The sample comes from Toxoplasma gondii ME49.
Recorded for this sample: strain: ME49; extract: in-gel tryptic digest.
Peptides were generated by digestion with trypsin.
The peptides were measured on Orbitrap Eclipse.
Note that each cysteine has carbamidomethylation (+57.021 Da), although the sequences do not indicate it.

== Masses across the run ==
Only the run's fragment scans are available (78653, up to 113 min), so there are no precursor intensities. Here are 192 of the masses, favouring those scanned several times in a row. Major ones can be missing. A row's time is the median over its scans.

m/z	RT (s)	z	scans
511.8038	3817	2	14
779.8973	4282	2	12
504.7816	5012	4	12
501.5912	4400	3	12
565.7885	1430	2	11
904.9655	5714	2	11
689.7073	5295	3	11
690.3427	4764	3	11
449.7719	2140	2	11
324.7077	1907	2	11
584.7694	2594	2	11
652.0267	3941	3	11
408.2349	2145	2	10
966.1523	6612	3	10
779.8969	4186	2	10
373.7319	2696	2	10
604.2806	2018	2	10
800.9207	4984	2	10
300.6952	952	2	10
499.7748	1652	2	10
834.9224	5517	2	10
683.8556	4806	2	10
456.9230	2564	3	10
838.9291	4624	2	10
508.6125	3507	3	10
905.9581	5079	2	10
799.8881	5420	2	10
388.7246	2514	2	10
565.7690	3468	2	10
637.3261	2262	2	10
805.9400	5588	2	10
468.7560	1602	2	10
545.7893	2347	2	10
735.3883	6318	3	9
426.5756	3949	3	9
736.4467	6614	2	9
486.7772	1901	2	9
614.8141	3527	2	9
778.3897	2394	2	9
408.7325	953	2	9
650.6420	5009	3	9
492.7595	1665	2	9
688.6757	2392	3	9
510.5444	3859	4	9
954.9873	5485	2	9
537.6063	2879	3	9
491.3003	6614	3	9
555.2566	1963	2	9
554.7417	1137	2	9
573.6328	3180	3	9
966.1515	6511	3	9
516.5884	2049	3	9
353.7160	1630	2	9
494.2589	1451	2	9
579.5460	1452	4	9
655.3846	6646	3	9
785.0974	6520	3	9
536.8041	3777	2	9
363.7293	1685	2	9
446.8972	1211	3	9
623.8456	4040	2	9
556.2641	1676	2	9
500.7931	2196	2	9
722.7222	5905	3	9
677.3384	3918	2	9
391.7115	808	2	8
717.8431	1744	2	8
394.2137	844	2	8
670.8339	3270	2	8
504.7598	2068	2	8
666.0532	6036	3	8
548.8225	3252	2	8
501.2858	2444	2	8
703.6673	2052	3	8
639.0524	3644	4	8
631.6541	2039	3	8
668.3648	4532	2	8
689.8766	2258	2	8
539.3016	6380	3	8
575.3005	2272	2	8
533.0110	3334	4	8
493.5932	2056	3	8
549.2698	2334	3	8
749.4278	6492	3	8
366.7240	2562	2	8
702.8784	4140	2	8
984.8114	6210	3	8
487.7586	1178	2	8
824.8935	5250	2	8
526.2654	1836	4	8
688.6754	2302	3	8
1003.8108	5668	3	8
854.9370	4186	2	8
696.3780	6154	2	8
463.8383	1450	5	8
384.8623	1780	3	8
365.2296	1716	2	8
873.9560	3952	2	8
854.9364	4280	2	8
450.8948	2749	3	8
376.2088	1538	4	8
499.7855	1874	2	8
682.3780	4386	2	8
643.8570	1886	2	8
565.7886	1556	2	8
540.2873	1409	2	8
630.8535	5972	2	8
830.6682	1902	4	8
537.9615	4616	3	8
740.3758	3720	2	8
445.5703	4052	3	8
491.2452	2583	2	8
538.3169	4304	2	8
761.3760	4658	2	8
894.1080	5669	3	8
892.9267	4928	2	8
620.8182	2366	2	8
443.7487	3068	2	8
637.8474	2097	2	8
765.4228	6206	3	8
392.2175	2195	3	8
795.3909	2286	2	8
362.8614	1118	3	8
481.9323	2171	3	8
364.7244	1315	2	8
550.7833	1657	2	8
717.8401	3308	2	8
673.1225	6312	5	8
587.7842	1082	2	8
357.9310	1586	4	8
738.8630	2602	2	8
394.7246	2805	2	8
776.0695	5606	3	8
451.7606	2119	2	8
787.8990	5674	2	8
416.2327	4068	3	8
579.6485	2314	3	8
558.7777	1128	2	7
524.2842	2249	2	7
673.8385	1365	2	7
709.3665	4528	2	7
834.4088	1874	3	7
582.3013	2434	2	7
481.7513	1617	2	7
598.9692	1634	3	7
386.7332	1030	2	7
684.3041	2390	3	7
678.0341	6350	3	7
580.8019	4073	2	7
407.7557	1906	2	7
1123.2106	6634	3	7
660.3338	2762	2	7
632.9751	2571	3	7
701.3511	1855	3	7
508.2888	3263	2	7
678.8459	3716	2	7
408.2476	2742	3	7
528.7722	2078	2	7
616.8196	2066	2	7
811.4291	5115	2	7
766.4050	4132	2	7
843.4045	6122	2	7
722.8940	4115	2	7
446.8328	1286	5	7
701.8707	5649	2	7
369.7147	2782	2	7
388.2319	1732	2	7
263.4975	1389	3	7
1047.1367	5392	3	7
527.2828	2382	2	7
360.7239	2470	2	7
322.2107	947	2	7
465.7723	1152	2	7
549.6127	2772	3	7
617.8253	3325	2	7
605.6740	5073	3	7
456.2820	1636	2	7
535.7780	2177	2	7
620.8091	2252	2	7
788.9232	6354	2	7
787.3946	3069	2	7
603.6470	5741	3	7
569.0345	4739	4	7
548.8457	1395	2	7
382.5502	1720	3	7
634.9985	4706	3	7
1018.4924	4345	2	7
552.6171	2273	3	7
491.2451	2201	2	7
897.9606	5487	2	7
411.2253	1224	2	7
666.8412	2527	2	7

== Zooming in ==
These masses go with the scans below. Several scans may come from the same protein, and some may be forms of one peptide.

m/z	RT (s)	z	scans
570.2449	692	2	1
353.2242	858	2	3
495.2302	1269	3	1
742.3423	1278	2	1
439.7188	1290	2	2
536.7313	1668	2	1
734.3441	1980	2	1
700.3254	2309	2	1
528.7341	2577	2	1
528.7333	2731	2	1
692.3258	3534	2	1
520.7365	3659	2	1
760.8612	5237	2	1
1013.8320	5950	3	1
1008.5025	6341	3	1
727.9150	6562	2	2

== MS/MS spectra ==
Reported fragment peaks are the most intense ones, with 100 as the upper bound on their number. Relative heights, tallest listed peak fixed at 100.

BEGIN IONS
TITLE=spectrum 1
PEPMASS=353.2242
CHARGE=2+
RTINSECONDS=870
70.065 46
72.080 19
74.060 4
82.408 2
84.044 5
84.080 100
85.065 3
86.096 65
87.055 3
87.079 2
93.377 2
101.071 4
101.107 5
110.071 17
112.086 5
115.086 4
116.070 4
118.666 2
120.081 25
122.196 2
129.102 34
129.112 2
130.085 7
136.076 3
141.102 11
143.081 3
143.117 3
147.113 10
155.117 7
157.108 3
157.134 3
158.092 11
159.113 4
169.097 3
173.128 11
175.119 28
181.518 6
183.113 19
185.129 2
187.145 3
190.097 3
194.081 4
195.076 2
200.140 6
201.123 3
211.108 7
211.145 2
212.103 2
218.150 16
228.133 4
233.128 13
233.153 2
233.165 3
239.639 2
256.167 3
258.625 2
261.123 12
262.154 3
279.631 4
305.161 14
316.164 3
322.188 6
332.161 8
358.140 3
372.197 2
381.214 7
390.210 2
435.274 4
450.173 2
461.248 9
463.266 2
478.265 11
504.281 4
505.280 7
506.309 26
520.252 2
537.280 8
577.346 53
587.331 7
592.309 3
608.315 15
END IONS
Sequence: unidentified

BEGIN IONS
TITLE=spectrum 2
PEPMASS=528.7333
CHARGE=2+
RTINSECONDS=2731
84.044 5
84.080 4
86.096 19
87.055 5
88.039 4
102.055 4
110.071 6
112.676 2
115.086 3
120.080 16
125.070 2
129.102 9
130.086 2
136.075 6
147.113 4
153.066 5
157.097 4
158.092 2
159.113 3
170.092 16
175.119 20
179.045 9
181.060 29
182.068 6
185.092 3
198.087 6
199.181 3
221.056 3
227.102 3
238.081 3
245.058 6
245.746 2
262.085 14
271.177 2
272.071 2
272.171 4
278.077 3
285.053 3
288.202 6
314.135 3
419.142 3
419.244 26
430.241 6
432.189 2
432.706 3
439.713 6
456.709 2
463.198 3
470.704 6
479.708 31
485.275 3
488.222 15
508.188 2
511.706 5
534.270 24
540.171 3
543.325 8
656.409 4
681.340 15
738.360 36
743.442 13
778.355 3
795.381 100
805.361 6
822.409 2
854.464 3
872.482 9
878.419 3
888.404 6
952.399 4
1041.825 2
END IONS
Sequence: NM(ox)GGFDMIR (confidence 99%)
Peak labels: 86.10 (immonium L/I) | 87.06 (a1) | 88.04 (immonium D) | 120.08 (immonium F) | 158.09 (y1-17) | 175.12 (y1) | 198.09 (b2-64) | 245.06 (b2-17) | 262.09 (b2) | 271.18 (y2-17) | 288.20 (y2) | 419.24 (y3) | 463.20 (y8-17^2) | 534.27 (y4) | 681.34 (y5) | 738.36 (y6) | 778.36 (y7-17) | 795.38 (y7) | 878.42 (y8-64)

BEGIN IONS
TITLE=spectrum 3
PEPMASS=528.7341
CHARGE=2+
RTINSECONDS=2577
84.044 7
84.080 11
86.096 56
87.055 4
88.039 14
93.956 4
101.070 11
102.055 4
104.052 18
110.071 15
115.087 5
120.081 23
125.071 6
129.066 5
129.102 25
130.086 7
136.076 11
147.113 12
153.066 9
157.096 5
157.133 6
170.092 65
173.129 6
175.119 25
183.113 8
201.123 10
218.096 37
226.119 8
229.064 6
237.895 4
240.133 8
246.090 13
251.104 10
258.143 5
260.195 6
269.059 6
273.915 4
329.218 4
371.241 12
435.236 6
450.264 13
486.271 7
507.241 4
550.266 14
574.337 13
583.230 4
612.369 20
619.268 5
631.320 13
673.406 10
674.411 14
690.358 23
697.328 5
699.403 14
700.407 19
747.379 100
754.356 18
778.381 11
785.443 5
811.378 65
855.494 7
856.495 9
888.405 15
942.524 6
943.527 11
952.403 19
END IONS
Sequence: NMGGFDM(ox)IR (confidence 99%)
Peak labels: 86.10 (immonium L/I) | 87.06 (a1) | 88.04 (immonium D) | 104.05 (immonium M) | 120.08 (immonium F) | 175.12 (y1) | 218.10 (a2) | 229.06 (b2-17) | 246.09 (b2) | 371.24 (y3-64) | 435.24 (y3) | 550.27 (y4) | 690.36 (y6-64) | 697.33 (y5) | 747.38 (y7-64) | 754.36 (y6) | 811.38 (y7)

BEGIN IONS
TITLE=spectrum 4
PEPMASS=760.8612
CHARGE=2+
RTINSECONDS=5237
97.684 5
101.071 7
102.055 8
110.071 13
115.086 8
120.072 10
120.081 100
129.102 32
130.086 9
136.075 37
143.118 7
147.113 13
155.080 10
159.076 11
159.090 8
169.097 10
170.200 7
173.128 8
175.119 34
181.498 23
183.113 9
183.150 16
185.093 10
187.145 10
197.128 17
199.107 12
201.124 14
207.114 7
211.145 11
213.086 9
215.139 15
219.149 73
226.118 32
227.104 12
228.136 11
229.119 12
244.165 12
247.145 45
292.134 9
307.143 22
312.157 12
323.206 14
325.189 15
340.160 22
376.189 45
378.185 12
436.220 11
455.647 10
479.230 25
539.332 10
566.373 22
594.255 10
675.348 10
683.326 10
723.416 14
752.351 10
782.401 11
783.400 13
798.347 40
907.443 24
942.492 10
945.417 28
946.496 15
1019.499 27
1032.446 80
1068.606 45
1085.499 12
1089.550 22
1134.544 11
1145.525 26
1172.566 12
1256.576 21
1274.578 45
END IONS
Sequence: FVEISFGFDTACK (confidence 99%)
Peak labels: 102.06 (immonium E) | 120.08 (immonium F) | 129.10 (y1-18) | 130.09 (y1-17) | 147.11 (y1) | 173.13 (int. IS-28) | 183.11 (int. IS-18) | 201.12 (int. IS) | 219.15 (a2) | 229.12 (int. VE) | 247.15 (b2) | 307.14 (y2) | 376.19 (b3) | 378.19 (y3) | 479.23 (y4) | 594.26 (y5) | 752.35 (prec-17^2) | 798.35 (y7) | 945.42 (y8) | 1032.45 (y9) | 1145.53 (y10) | 1256.58 (y11-18) | 1274.58 (y11)

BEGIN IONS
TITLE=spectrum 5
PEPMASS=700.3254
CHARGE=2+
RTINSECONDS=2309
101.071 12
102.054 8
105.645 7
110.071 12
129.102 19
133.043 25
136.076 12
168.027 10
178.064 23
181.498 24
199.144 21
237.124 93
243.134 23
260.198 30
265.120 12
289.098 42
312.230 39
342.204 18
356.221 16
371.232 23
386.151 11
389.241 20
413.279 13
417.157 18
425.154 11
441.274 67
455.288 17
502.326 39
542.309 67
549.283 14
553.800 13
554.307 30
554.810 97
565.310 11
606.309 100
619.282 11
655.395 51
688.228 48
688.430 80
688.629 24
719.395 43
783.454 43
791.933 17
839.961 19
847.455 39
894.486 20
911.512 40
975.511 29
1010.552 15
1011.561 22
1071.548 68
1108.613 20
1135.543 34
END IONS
Sequence: TYCQQIGNLM(ox)R (confidence 99%)
Peak labels: 101.07 (immonium Q) | 133.04 (immonium C(cam)) | 136.08 (immonium Y) | 237.12 (a2) | 265.12 (b2) | 417.16 (int. CQQ) | 425.15 (b3) | 542.31 (y5-64) | 549.28 (y4) | 606.31 (y5) | 655.40 (y6-64) | 719.40 (y6) | 783.45 (y7-64) | 847.46 (y7) | 911.51 (y8-64) | 975.51 (y8) | 1071.55 (y9-64) | 1135.54 (y9)

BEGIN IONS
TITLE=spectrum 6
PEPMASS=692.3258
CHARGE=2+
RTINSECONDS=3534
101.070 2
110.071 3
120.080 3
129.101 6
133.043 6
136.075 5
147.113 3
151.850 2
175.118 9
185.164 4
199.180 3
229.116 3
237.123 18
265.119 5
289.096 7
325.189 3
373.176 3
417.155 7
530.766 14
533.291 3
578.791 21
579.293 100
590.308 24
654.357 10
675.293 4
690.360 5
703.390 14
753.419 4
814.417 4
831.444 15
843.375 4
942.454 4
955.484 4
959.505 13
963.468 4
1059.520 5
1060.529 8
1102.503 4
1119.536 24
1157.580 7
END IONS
Relative to scan 5, the neutral mass is about 16.00 Da lighter. The peaks in common include that scan's b2. Moved by the same mass: that scan's y4 to 533.29, y5 to 590.31, y6 to 703.39, y7 to 831.44, y8 to 959.51.
Sequence: TYCQQIGNLMR (confidence 90%)
Peak labels: 101.07 (immonium Q) | 133.04 (immonium C(cam)) | 136.08 (immonium Y) | 175.12 (y1) | 237.12 (a2) | 265.12 (b2) | 417.16 (int. CQQ) | 533.29 (y4) | 590.31 (y5) | 703.39 (y6) | 814.42 (y7-17) | 831.44 (y7) | 959.51 (y8) | 1102.50 (y9-17) | 1119.54 (y9)

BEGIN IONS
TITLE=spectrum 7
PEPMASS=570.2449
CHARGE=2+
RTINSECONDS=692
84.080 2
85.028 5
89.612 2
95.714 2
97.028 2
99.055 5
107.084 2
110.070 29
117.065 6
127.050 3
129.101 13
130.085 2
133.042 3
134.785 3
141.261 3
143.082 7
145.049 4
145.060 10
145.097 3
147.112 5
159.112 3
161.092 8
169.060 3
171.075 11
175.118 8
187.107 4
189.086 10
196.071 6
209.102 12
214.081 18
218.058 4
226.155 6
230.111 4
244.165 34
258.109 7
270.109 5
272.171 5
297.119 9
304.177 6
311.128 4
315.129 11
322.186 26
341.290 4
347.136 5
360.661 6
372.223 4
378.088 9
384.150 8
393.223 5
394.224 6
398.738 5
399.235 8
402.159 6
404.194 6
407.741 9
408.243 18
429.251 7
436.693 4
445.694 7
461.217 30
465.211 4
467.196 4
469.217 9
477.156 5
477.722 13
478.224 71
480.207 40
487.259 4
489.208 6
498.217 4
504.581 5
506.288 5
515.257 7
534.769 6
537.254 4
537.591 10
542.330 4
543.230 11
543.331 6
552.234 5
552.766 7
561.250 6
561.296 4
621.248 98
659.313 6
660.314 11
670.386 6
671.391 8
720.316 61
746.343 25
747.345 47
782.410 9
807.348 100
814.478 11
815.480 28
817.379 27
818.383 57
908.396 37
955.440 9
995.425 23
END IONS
Sequence: GSSTSVCGCPK (confidence 99%)
Peak labels: 84.08 (immonium K-17) | 117.07 (a2) | 127.05 (b2-18) | 129.10 (y1-18) | 130.09 (y1-17) | 133.04 (immonium C(cam)) | 145.06 (b2) | 147.11 (y1) | 214.08 (b3-18) | 226.16 (y2-18) | 244.17 (y2) | 311.13 (y5^2) | 315.13 (b4-18) | 347.14 (int. SVC) | 360.66 (y6^2) | 378.09 (int. CGC) | 402.16 (b5-18) | 404.19 (y3) | 445.69 (y8-18^2) | 461.22 (y4) | 477.16 (int. VCGC) | 489.21 (y9-18^2) | 498.22 (y9^2) | 621.25 (y5) | 720.32 (y6) | 807.35 (y7) | 908.40 (y8) | 995.43 (y9)
Probable second peptide in the scan: ALHASGSPGGER [z=2] - 175.12 (y1) | 322.19 (b3) | 393.22 (b4) | 515.26 (y5) | 659.31 (y7) | 746.34 (y8) | 817.38 (y9)

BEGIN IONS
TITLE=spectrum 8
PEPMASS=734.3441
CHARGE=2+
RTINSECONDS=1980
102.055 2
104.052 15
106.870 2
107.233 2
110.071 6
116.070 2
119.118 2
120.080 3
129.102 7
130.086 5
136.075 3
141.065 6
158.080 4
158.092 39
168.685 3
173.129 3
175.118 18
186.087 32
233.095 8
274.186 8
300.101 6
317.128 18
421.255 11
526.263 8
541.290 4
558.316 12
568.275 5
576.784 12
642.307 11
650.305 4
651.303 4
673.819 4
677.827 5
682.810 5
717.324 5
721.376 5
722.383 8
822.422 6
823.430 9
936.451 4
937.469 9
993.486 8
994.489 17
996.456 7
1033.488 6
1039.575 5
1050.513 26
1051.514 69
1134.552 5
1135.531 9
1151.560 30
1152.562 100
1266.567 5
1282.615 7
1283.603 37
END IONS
Sequence: NAMTGGNTYHFVR (confidence 99%)
Peak labels: 104.05 (immonium M) | 110.07 (immonium H) | 120.08 (immonium F) | 136.08 (immonium Y) | 158.09 (a2) | 175.12 (y1) | 186.09 (b2) | 233.10 (int. MT) | 274.19 (y2) | 300.10 (b3-17) | 317.13 (b3) | 421.26 (y3) | 541.29 (y4-17) | 558.32 (y4) | 721.38 (y5) | 822.42 (y6) | 993.49 (y8) | 1033.49 (y9-17) | 1050.51 (y9) | 1151.56 (y10)

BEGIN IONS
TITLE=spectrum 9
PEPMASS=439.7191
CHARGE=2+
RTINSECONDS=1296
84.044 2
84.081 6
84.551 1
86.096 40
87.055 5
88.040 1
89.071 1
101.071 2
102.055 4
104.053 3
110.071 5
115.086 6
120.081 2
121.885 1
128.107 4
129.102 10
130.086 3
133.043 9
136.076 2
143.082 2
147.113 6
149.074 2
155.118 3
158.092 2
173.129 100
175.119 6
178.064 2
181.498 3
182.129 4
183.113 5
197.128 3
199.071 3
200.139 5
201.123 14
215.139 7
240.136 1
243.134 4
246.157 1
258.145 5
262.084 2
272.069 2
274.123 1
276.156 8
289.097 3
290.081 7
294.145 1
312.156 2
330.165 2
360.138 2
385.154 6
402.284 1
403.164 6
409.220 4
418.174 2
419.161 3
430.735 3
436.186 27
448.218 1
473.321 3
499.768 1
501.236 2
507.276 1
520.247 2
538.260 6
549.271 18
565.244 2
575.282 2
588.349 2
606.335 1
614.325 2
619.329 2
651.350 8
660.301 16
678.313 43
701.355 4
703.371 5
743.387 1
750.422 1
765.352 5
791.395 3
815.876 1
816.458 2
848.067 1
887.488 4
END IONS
Sequence: SLEICEK (confidence 99%)
Peak labels: 84.04 (immonium E-18) | 84.08 (immonium K-17) | 86.10 (immonium L/I) | 102.06 (immonium E) | 129.10 (y1-18) | 130.09 (y1-17) | 133.04 (immonium C(cam)) | 147.11 (y1) | 173.13 (a2) | 183.11 (b2-18) | 201.12 (b2) | 215.14 (int. LE-28) | 243.13 (int. LE) | 258.15 (y2-18) | 262.08 (int. CE-28) | 272.07 (int. CE-18) | 274.12 (int. IC) | 276.16 (y2) | 290.08 (int. CE) | 312.16 (b3-18) | 330.17 (b3) | 385.15 (int. EIC-18) | 403.16 (int. EIC) | 418.17 (y3-18) | 419.16 (y3-17) | 436.19 (y3) | 549.27 (y4) | 660.30 (y5-18) | 678.31 (y5) | 791.40 (y6)
Probable second peptide in the scan: AACQALDDAVRK [z=3] - 143.08 (b2) | 402.28 (y3) | 473.32 (y4) | 588.35 (y5) | 703.37 (y6) | 816.46 (y7) | 887.49 (y8)

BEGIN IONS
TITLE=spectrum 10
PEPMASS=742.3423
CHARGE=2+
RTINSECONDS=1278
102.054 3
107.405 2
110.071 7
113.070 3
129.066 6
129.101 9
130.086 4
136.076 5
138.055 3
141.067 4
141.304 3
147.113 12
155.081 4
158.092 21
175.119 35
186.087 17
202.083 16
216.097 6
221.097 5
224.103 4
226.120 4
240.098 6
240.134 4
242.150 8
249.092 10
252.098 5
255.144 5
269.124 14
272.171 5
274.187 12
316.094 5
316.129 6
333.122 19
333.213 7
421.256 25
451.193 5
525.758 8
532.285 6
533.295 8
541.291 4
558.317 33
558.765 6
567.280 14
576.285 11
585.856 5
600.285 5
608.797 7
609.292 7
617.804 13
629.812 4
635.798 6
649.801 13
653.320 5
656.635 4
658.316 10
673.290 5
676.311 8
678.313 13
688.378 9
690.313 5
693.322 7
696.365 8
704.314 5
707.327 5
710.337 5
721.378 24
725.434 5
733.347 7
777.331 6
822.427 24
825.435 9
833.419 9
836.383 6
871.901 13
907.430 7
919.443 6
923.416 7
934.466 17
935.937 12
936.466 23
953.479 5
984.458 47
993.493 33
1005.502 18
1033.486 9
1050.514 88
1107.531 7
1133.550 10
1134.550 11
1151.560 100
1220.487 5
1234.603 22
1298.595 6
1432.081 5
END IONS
Against scan 8, this peptide measures about 16.00 Da heavier. Recurring here: scan 8's y2, y3, y4, y5, y6, y8, y9 and y10. Shifted by that mass: scan 8's b3 to 333.12.
Sequence: NAM(ox)TGGNTYHFVR (confidence 99%)
Peak labels: 110.07 (immonium H) | 136.08 (immonium Y) | 158.09 (a2) | 175.12 (y1) | 186.09 (b2) | 216.10 (int. NT) | 221.10 (int. M(ox)T-28) | 249.09 (int. M(ox)T) | 269.12 (b3-64) | 274.19 (y2) | 316.09 (b3-17) | 333.12 (b3) | 421.26 (y3) | 525.76 (y9^2) | 541.29 (y4-17) | 558.32 (y4) | 567.28 (y10-18^2) | 576.29 (y10^2) | 617.80 (y11-64^2) | 649.80 (y11^2) | 676.31 (y12-18^2) | 710.34 (prec-64^2) | 721.38 (y5) | 822.43 (y6) | 919.44 (y7-17) | 936.47 (y7) | 993.49 (y8) | 1033.49 (y9-17) | 1050.51 (y9) | 1133.55 (y10-18) | 1134.55 (y10-18 iso1) | 1151.56 (y10) | 1234.60 (y11-64) | 1298.60 (y11)

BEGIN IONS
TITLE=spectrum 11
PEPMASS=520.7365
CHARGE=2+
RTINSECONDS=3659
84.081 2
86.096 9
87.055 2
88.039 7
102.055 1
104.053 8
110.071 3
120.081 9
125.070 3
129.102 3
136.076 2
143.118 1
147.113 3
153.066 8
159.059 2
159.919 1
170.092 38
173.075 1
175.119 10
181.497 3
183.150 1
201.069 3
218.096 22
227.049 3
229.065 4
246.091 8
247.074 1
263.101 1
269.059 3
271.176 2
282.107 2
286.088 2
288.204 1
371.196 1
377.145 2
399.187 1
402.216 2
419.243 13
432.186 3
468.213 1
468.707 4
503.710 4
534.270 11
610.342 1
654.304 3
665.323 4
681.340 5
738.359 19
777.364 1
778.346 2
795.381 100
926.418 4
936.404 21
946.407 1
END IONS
Compared with scan 2, the neutral mass is about 15.99 Da lighter. Recurring here: scan 2's y1, y2, y3, y4, y5, y6 and y7. Moved by the same mass: scan 2's b2 to 246.09.
Sequence: NMGGFDMIR (confidence 99%)
Peak labels: 86.10 (immonium L/I) | 87.06 (a1) | 88.04 (immonium D) | 104.05 (immonium M) | 120.08 (immonium F) | 175.12 (y1) | 218.10 (a2) | 229.07 (b2-17) | 246.09 (b2) | 247.07 (int. DM) | 263.10 (int. FD) | 271.18 (y2-17) | 286.09 (b3-17) | 288.20 (y2) | 377.15 (int. GGFD) | 402.22 (y3-17) | 419.24 (y3) | 534.27 (y4) | 681.34 (y5) | 738.36 (y6) | 777.36 (y7-18) | 795.38 (y7) | 926.42 (y8)

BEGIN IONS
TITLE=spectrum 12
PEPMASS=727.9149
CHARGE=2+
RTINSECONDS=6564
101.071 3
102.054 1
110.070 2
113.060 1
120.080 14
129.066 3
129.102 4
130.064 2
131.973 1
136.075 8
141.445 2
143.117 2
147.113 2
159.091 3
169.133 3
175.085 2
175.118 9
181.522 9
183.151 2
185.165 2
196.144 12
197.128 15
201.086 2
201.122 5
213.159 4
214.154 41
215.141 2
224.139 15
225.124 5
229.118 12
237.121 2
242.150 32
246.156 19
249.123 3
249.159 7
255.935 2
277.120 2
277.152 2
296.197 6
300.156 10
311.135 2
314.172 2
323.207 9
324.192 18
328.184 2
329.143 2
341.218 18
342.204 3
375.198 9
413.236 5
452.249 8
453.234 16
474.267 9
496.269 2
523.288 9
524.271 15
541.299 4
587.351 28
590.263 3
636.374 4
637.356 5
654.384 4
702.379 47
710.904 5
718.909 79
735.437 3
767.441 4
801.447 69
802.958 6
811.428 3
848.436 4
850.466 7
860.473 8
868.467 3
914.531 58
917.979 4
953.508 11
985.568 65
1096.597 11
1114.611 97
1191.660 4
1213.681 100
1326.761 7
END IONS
Sequence: QLVEALVDLVEAR (confidence 99%)
Peak labels: 101.07 (a1) | 102.05 (immonium E) | 175.12 (y1) | 185.17 (int. LV-28) | 201.09 (int. EA) | 201.12 (int. VE-28) | 213.16 (int. LV) | 214.15 (a2) | 224.14 (b2-18) | 225.12 (b2-17) | 229.12 (int. VE) | 242.15 (b2) | 246.16 (y2) | 300.16 (int. VEA) | 314.17 (int. EAL) | 323.21 (b3-18) | 324.19 (b3-17) | 328.18 (int. LVD) | 341.22 (b3) | 342.20 (int. LVE) | 375.20 (y3) | 452.25 (b4-18) | 453.23 (b4-17) | 474.27 (y4) | 523.29 (b5-18) | 524.27 (b5-17) | 541.30 (b5) | 587.35 (y5) | 636.37 (b6-18) | 637.36 (b6-17) | 654.38 (b6) | 702.38 (y6) | 718.91 (prec-18^2) | 735.44 (b7-18) | 801.45 (y7) | 850.47 (b8-18) | 914.53 (y8) | 985.57 (y9) | 1096.60 (y10-18) | 1114.61 (y10) | 1191.66 (b11-18) | 1213.68 (y11) | 1326.76 (y12)

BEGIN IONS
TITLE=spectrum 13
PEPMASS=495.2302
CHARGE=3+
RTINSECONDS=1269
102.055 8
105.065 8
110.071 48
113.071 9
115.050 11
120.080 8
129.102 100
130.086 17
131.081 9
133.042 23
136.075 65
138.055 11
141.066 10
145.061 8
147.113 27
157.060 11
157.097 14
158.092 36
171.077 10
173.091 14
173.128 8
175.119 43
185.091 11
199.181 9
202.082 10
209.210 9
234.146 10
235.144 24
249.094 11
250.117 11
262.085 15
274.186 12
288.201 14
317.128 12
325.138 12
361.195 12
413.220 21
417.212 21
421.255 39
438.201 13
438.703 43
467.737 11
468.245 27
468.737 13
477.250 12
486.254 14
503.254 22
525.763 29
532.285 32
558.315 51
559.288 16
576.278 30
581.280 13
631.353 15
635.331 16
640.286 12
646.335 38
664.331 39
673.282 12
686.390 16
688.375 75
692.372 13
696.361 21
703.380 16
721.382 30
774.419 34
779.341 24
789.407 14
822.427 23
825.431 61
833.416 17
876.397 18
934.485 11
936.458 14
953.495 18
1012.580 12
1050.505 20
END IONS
Same neutral mass as scan 10, at another charge and at about the same time. The peaks in common include scan 10's y3, y4, y5, y6, y7, y9, y9^2 and y10^2.
Sequence: NAM(ox)TGGNTYHFVR (confidence 99%)
Peak labels: 110.07 (immonium H) | 120.08 (immonium F) | 136.08 (immonium Y) | 158.09 (a2) | 175.12 (y1) | 274.19 (y2) | 361.20 (y5^2) | 421.26 (y3) | 468.74 (y7^2) | 525.76 (y9^2) | 558.32 (y4) | 576.28 (y10^2) | 721.38 (y5) | 822.43 (y6) | 936.46 (y7) | 1050.51 (y9)

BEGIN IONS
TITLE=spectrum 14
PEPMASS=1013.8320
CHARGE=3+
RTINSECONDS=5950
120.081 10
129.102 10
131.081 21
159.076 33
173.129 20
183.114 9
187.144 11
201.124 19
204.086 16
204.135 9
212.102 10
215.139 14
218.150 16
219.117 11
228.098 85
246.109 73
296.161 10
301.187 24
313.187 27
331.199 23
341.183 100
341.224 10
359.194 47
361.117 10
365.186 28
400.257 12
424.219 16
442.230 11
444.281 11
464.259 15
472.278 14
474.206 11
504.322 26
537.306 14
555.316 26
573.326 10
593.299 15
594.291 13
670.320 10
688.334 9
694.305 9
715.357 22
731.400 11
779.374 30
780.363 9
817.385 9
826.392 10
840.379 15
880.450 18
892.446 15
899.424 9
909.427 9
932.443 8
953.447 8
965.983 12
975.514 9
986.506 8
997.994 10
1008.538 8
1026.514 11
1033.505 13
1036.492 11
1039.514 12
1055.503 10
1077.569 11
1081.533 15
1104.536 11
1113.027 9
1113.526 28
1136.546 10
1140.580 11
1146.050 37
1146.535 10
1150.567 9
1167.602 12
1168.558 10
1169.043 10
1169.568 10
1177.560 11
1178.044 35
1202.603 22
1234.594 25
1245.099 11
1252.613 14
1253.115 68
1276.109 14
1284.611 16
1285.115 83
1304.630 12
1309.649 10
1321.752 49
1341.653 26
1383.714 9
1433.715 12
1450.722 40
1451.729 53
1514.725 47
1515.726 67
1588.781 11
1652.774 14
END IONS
Sequence: SASLITLECALQTHPNYTFIGEEVM(ox)AK (confidence 99%)
Peak labels: 120.08 (immonium F) | 129.10 (y1-18) | 131.08 (a2) | 159.08 (b2) | 201.12 (y2-17) | 218.15 (y2) | 228.10 (b3-18) | 246.11 (b3) | 301.19 (y3-64) | 313.19 (int. ALQ) | 331.20 (a4) | 341.18 (b4-18) | 359.19 (b4) | 361.12 (int. ECA) | 365.19 (y3) | 400.26 (y4-64) | 444.28 (a5) | 464.26 (y4) | 472.28 (b5) | 474.21 (int. LECA) | 555.32 (b6-18) | 573.33 (b6) | 593.30 (y5) | 817.39 (y14-18^2) | 826.39 (y14^2) | 892.45 (y8) | 932.44 (y16-17^2) | 975.51 (y9-64) | 1039.51 (y9) | 1113.03 (y19^2) | 1150.57 (b21-18^2) | 1169.04 (y20-17^2) | 1252.61 (y22-64^2) | 1276.11 (y22-17^2) | 1284.61 (y22^2) | 1450.72 (y13-64) | 1451.73 (y13-64 iso1) | 1514.73 (y13) | 1515.73 (y13 iso1)

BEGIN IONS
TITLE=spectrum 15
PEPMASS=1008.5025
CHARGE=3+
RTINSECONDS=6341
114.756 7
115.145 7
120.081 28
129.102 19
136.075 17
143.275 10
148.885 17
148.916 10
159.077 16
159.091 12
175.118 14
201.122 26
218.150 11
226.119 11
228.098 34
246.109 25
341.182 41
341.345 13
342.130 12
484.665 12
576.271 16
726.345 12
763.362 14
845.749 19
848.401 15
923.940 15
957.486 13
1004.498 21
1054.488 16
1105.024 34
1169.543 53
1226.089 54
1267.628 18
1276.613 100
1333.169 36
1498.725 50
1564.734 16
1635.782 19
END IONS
Against scan 14, the neutral mass is about 15.99 Da lighter. The peaks in common include scan 14's b2, b3 and y2. Moved by the same mass, divided by the ion's charge: that scan's y13 to 1498.73, y19^2 to 1105.02, y22^2 to 1276.61.
Sequence: SASLITLECALQTHPNYTFIGEEVMAK (confidence 90%)
Peak labels: 120.08 (immonium F) | 129.10 (y1-18) | 136.08 (immonium Y) | 159.08 (b2) | 201.12 (y2-17) | 218.15 (y2) | 228.10 (b3-18) | 246.11 (b3) | 341.18 (b4-18) | 763.36 (y7) | 923.94 (y16-18^2) | 1105.02 (y19^2) | 1169.54 (y20^2) | 1226.09 (y21^2) | 1276.61 (y22^2) | 1498.73 (y13) | 1635.78 (y14)

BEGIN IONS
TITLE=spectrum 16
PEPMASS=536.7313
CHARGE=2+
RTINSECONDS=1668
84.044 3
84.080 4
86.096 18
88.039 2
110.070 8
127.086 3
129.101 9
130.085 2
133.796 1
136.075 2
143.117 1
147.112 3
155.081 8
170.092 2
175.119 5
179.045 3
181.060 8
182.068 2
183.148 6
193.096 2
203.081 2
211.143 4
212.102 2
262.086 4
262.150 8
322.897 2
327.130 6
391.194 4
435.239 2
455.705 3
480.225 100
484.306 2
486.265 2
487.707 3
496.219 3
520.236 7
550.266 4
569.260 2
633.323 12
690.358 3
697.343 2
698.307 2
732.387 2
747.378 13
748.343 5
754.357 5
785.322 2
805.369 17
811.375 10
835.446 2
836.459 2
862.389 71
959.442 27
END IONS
Relative to scan 3, the neutral mass is about 15.99 Da heavier. Shared peaks include scan 3's y1, y3, y4, y6 and y7. Moved by the same mass: that scan's b2 to 262.09.
Sequence: NM(ox)GGFDM(ox)IR (confidence 90%)
Peak labels: 86.10 (immonium L/I) | 88.04 (immonium D) | 175.12 (y1) | 262.09 (b2) | 435.24 (y3) | 486.27 (y4-64) | 550.27 (y4) | 690.36 (y6-64) | 747.38 (y7-64) | 754.36 (y6) | 811.38 (y7)
Probable second peptide in the scan: IPGGDLEESR [z=2] - 211.14 (b2) | 262.15 (y2) | 391.19 (y3) | 520.24 (y4) | 633.32 (y5) | 748.34 (y6) | 805.37 (y7) | 862.39 (y8) | 959.44 (y9)

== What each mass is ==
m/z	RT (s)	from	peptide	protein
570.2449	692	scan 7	GSSTSVCGCPK	PFKII
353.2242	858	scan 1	unknown	-
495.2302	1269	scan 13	NAM(ox)TGGNTYHFVR	PFKII
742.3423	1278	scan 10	NAM(ox)TGGNTYHFVR	PFKII
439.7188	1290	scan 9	SLEICEK	PFKII
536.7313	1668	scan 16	NM(ox)GGFDM(ox)IR	PFKII
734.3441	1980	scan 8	NAMTGGNTYHFVR	PFKII
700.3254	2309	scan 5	TYCQQIGNLM(ox)R	PFKII
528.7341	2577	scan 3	NMGGFDM(ox)IR	PFKII
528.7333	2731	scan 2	NM(ox)GGFDMIR	PFKII
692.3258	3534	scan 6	TYCQQIGNLMR	PFKII
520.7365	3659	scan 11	NMGGFDMIR	PFKII
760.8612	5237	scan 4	FVEISFGFDTACK	PFKII
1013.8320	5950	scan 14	SASLITLECALQTHPNYTFIGEEVM(ox)AK	PFKII
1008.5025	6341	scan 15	SASLITLECALQTHPNYTFIGEEVMAK	PFKII
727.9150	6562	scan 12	QLVEALVDLVEAR	PFKII

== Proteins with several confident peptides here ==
- Scans 2, 3, 4, 5, 6, 7, 8, 9, 10, 11, 12, 13, 14, 15 and 16: 8 peptides of Pyrophosphate--fructose 6-phosphate 1-phosphotransferase (PFKII, A0A125YKV6). These scans cover residues 193-201, 216-222, 251-261, 271-307, 312-338 and 344-356 of its 1225 residues.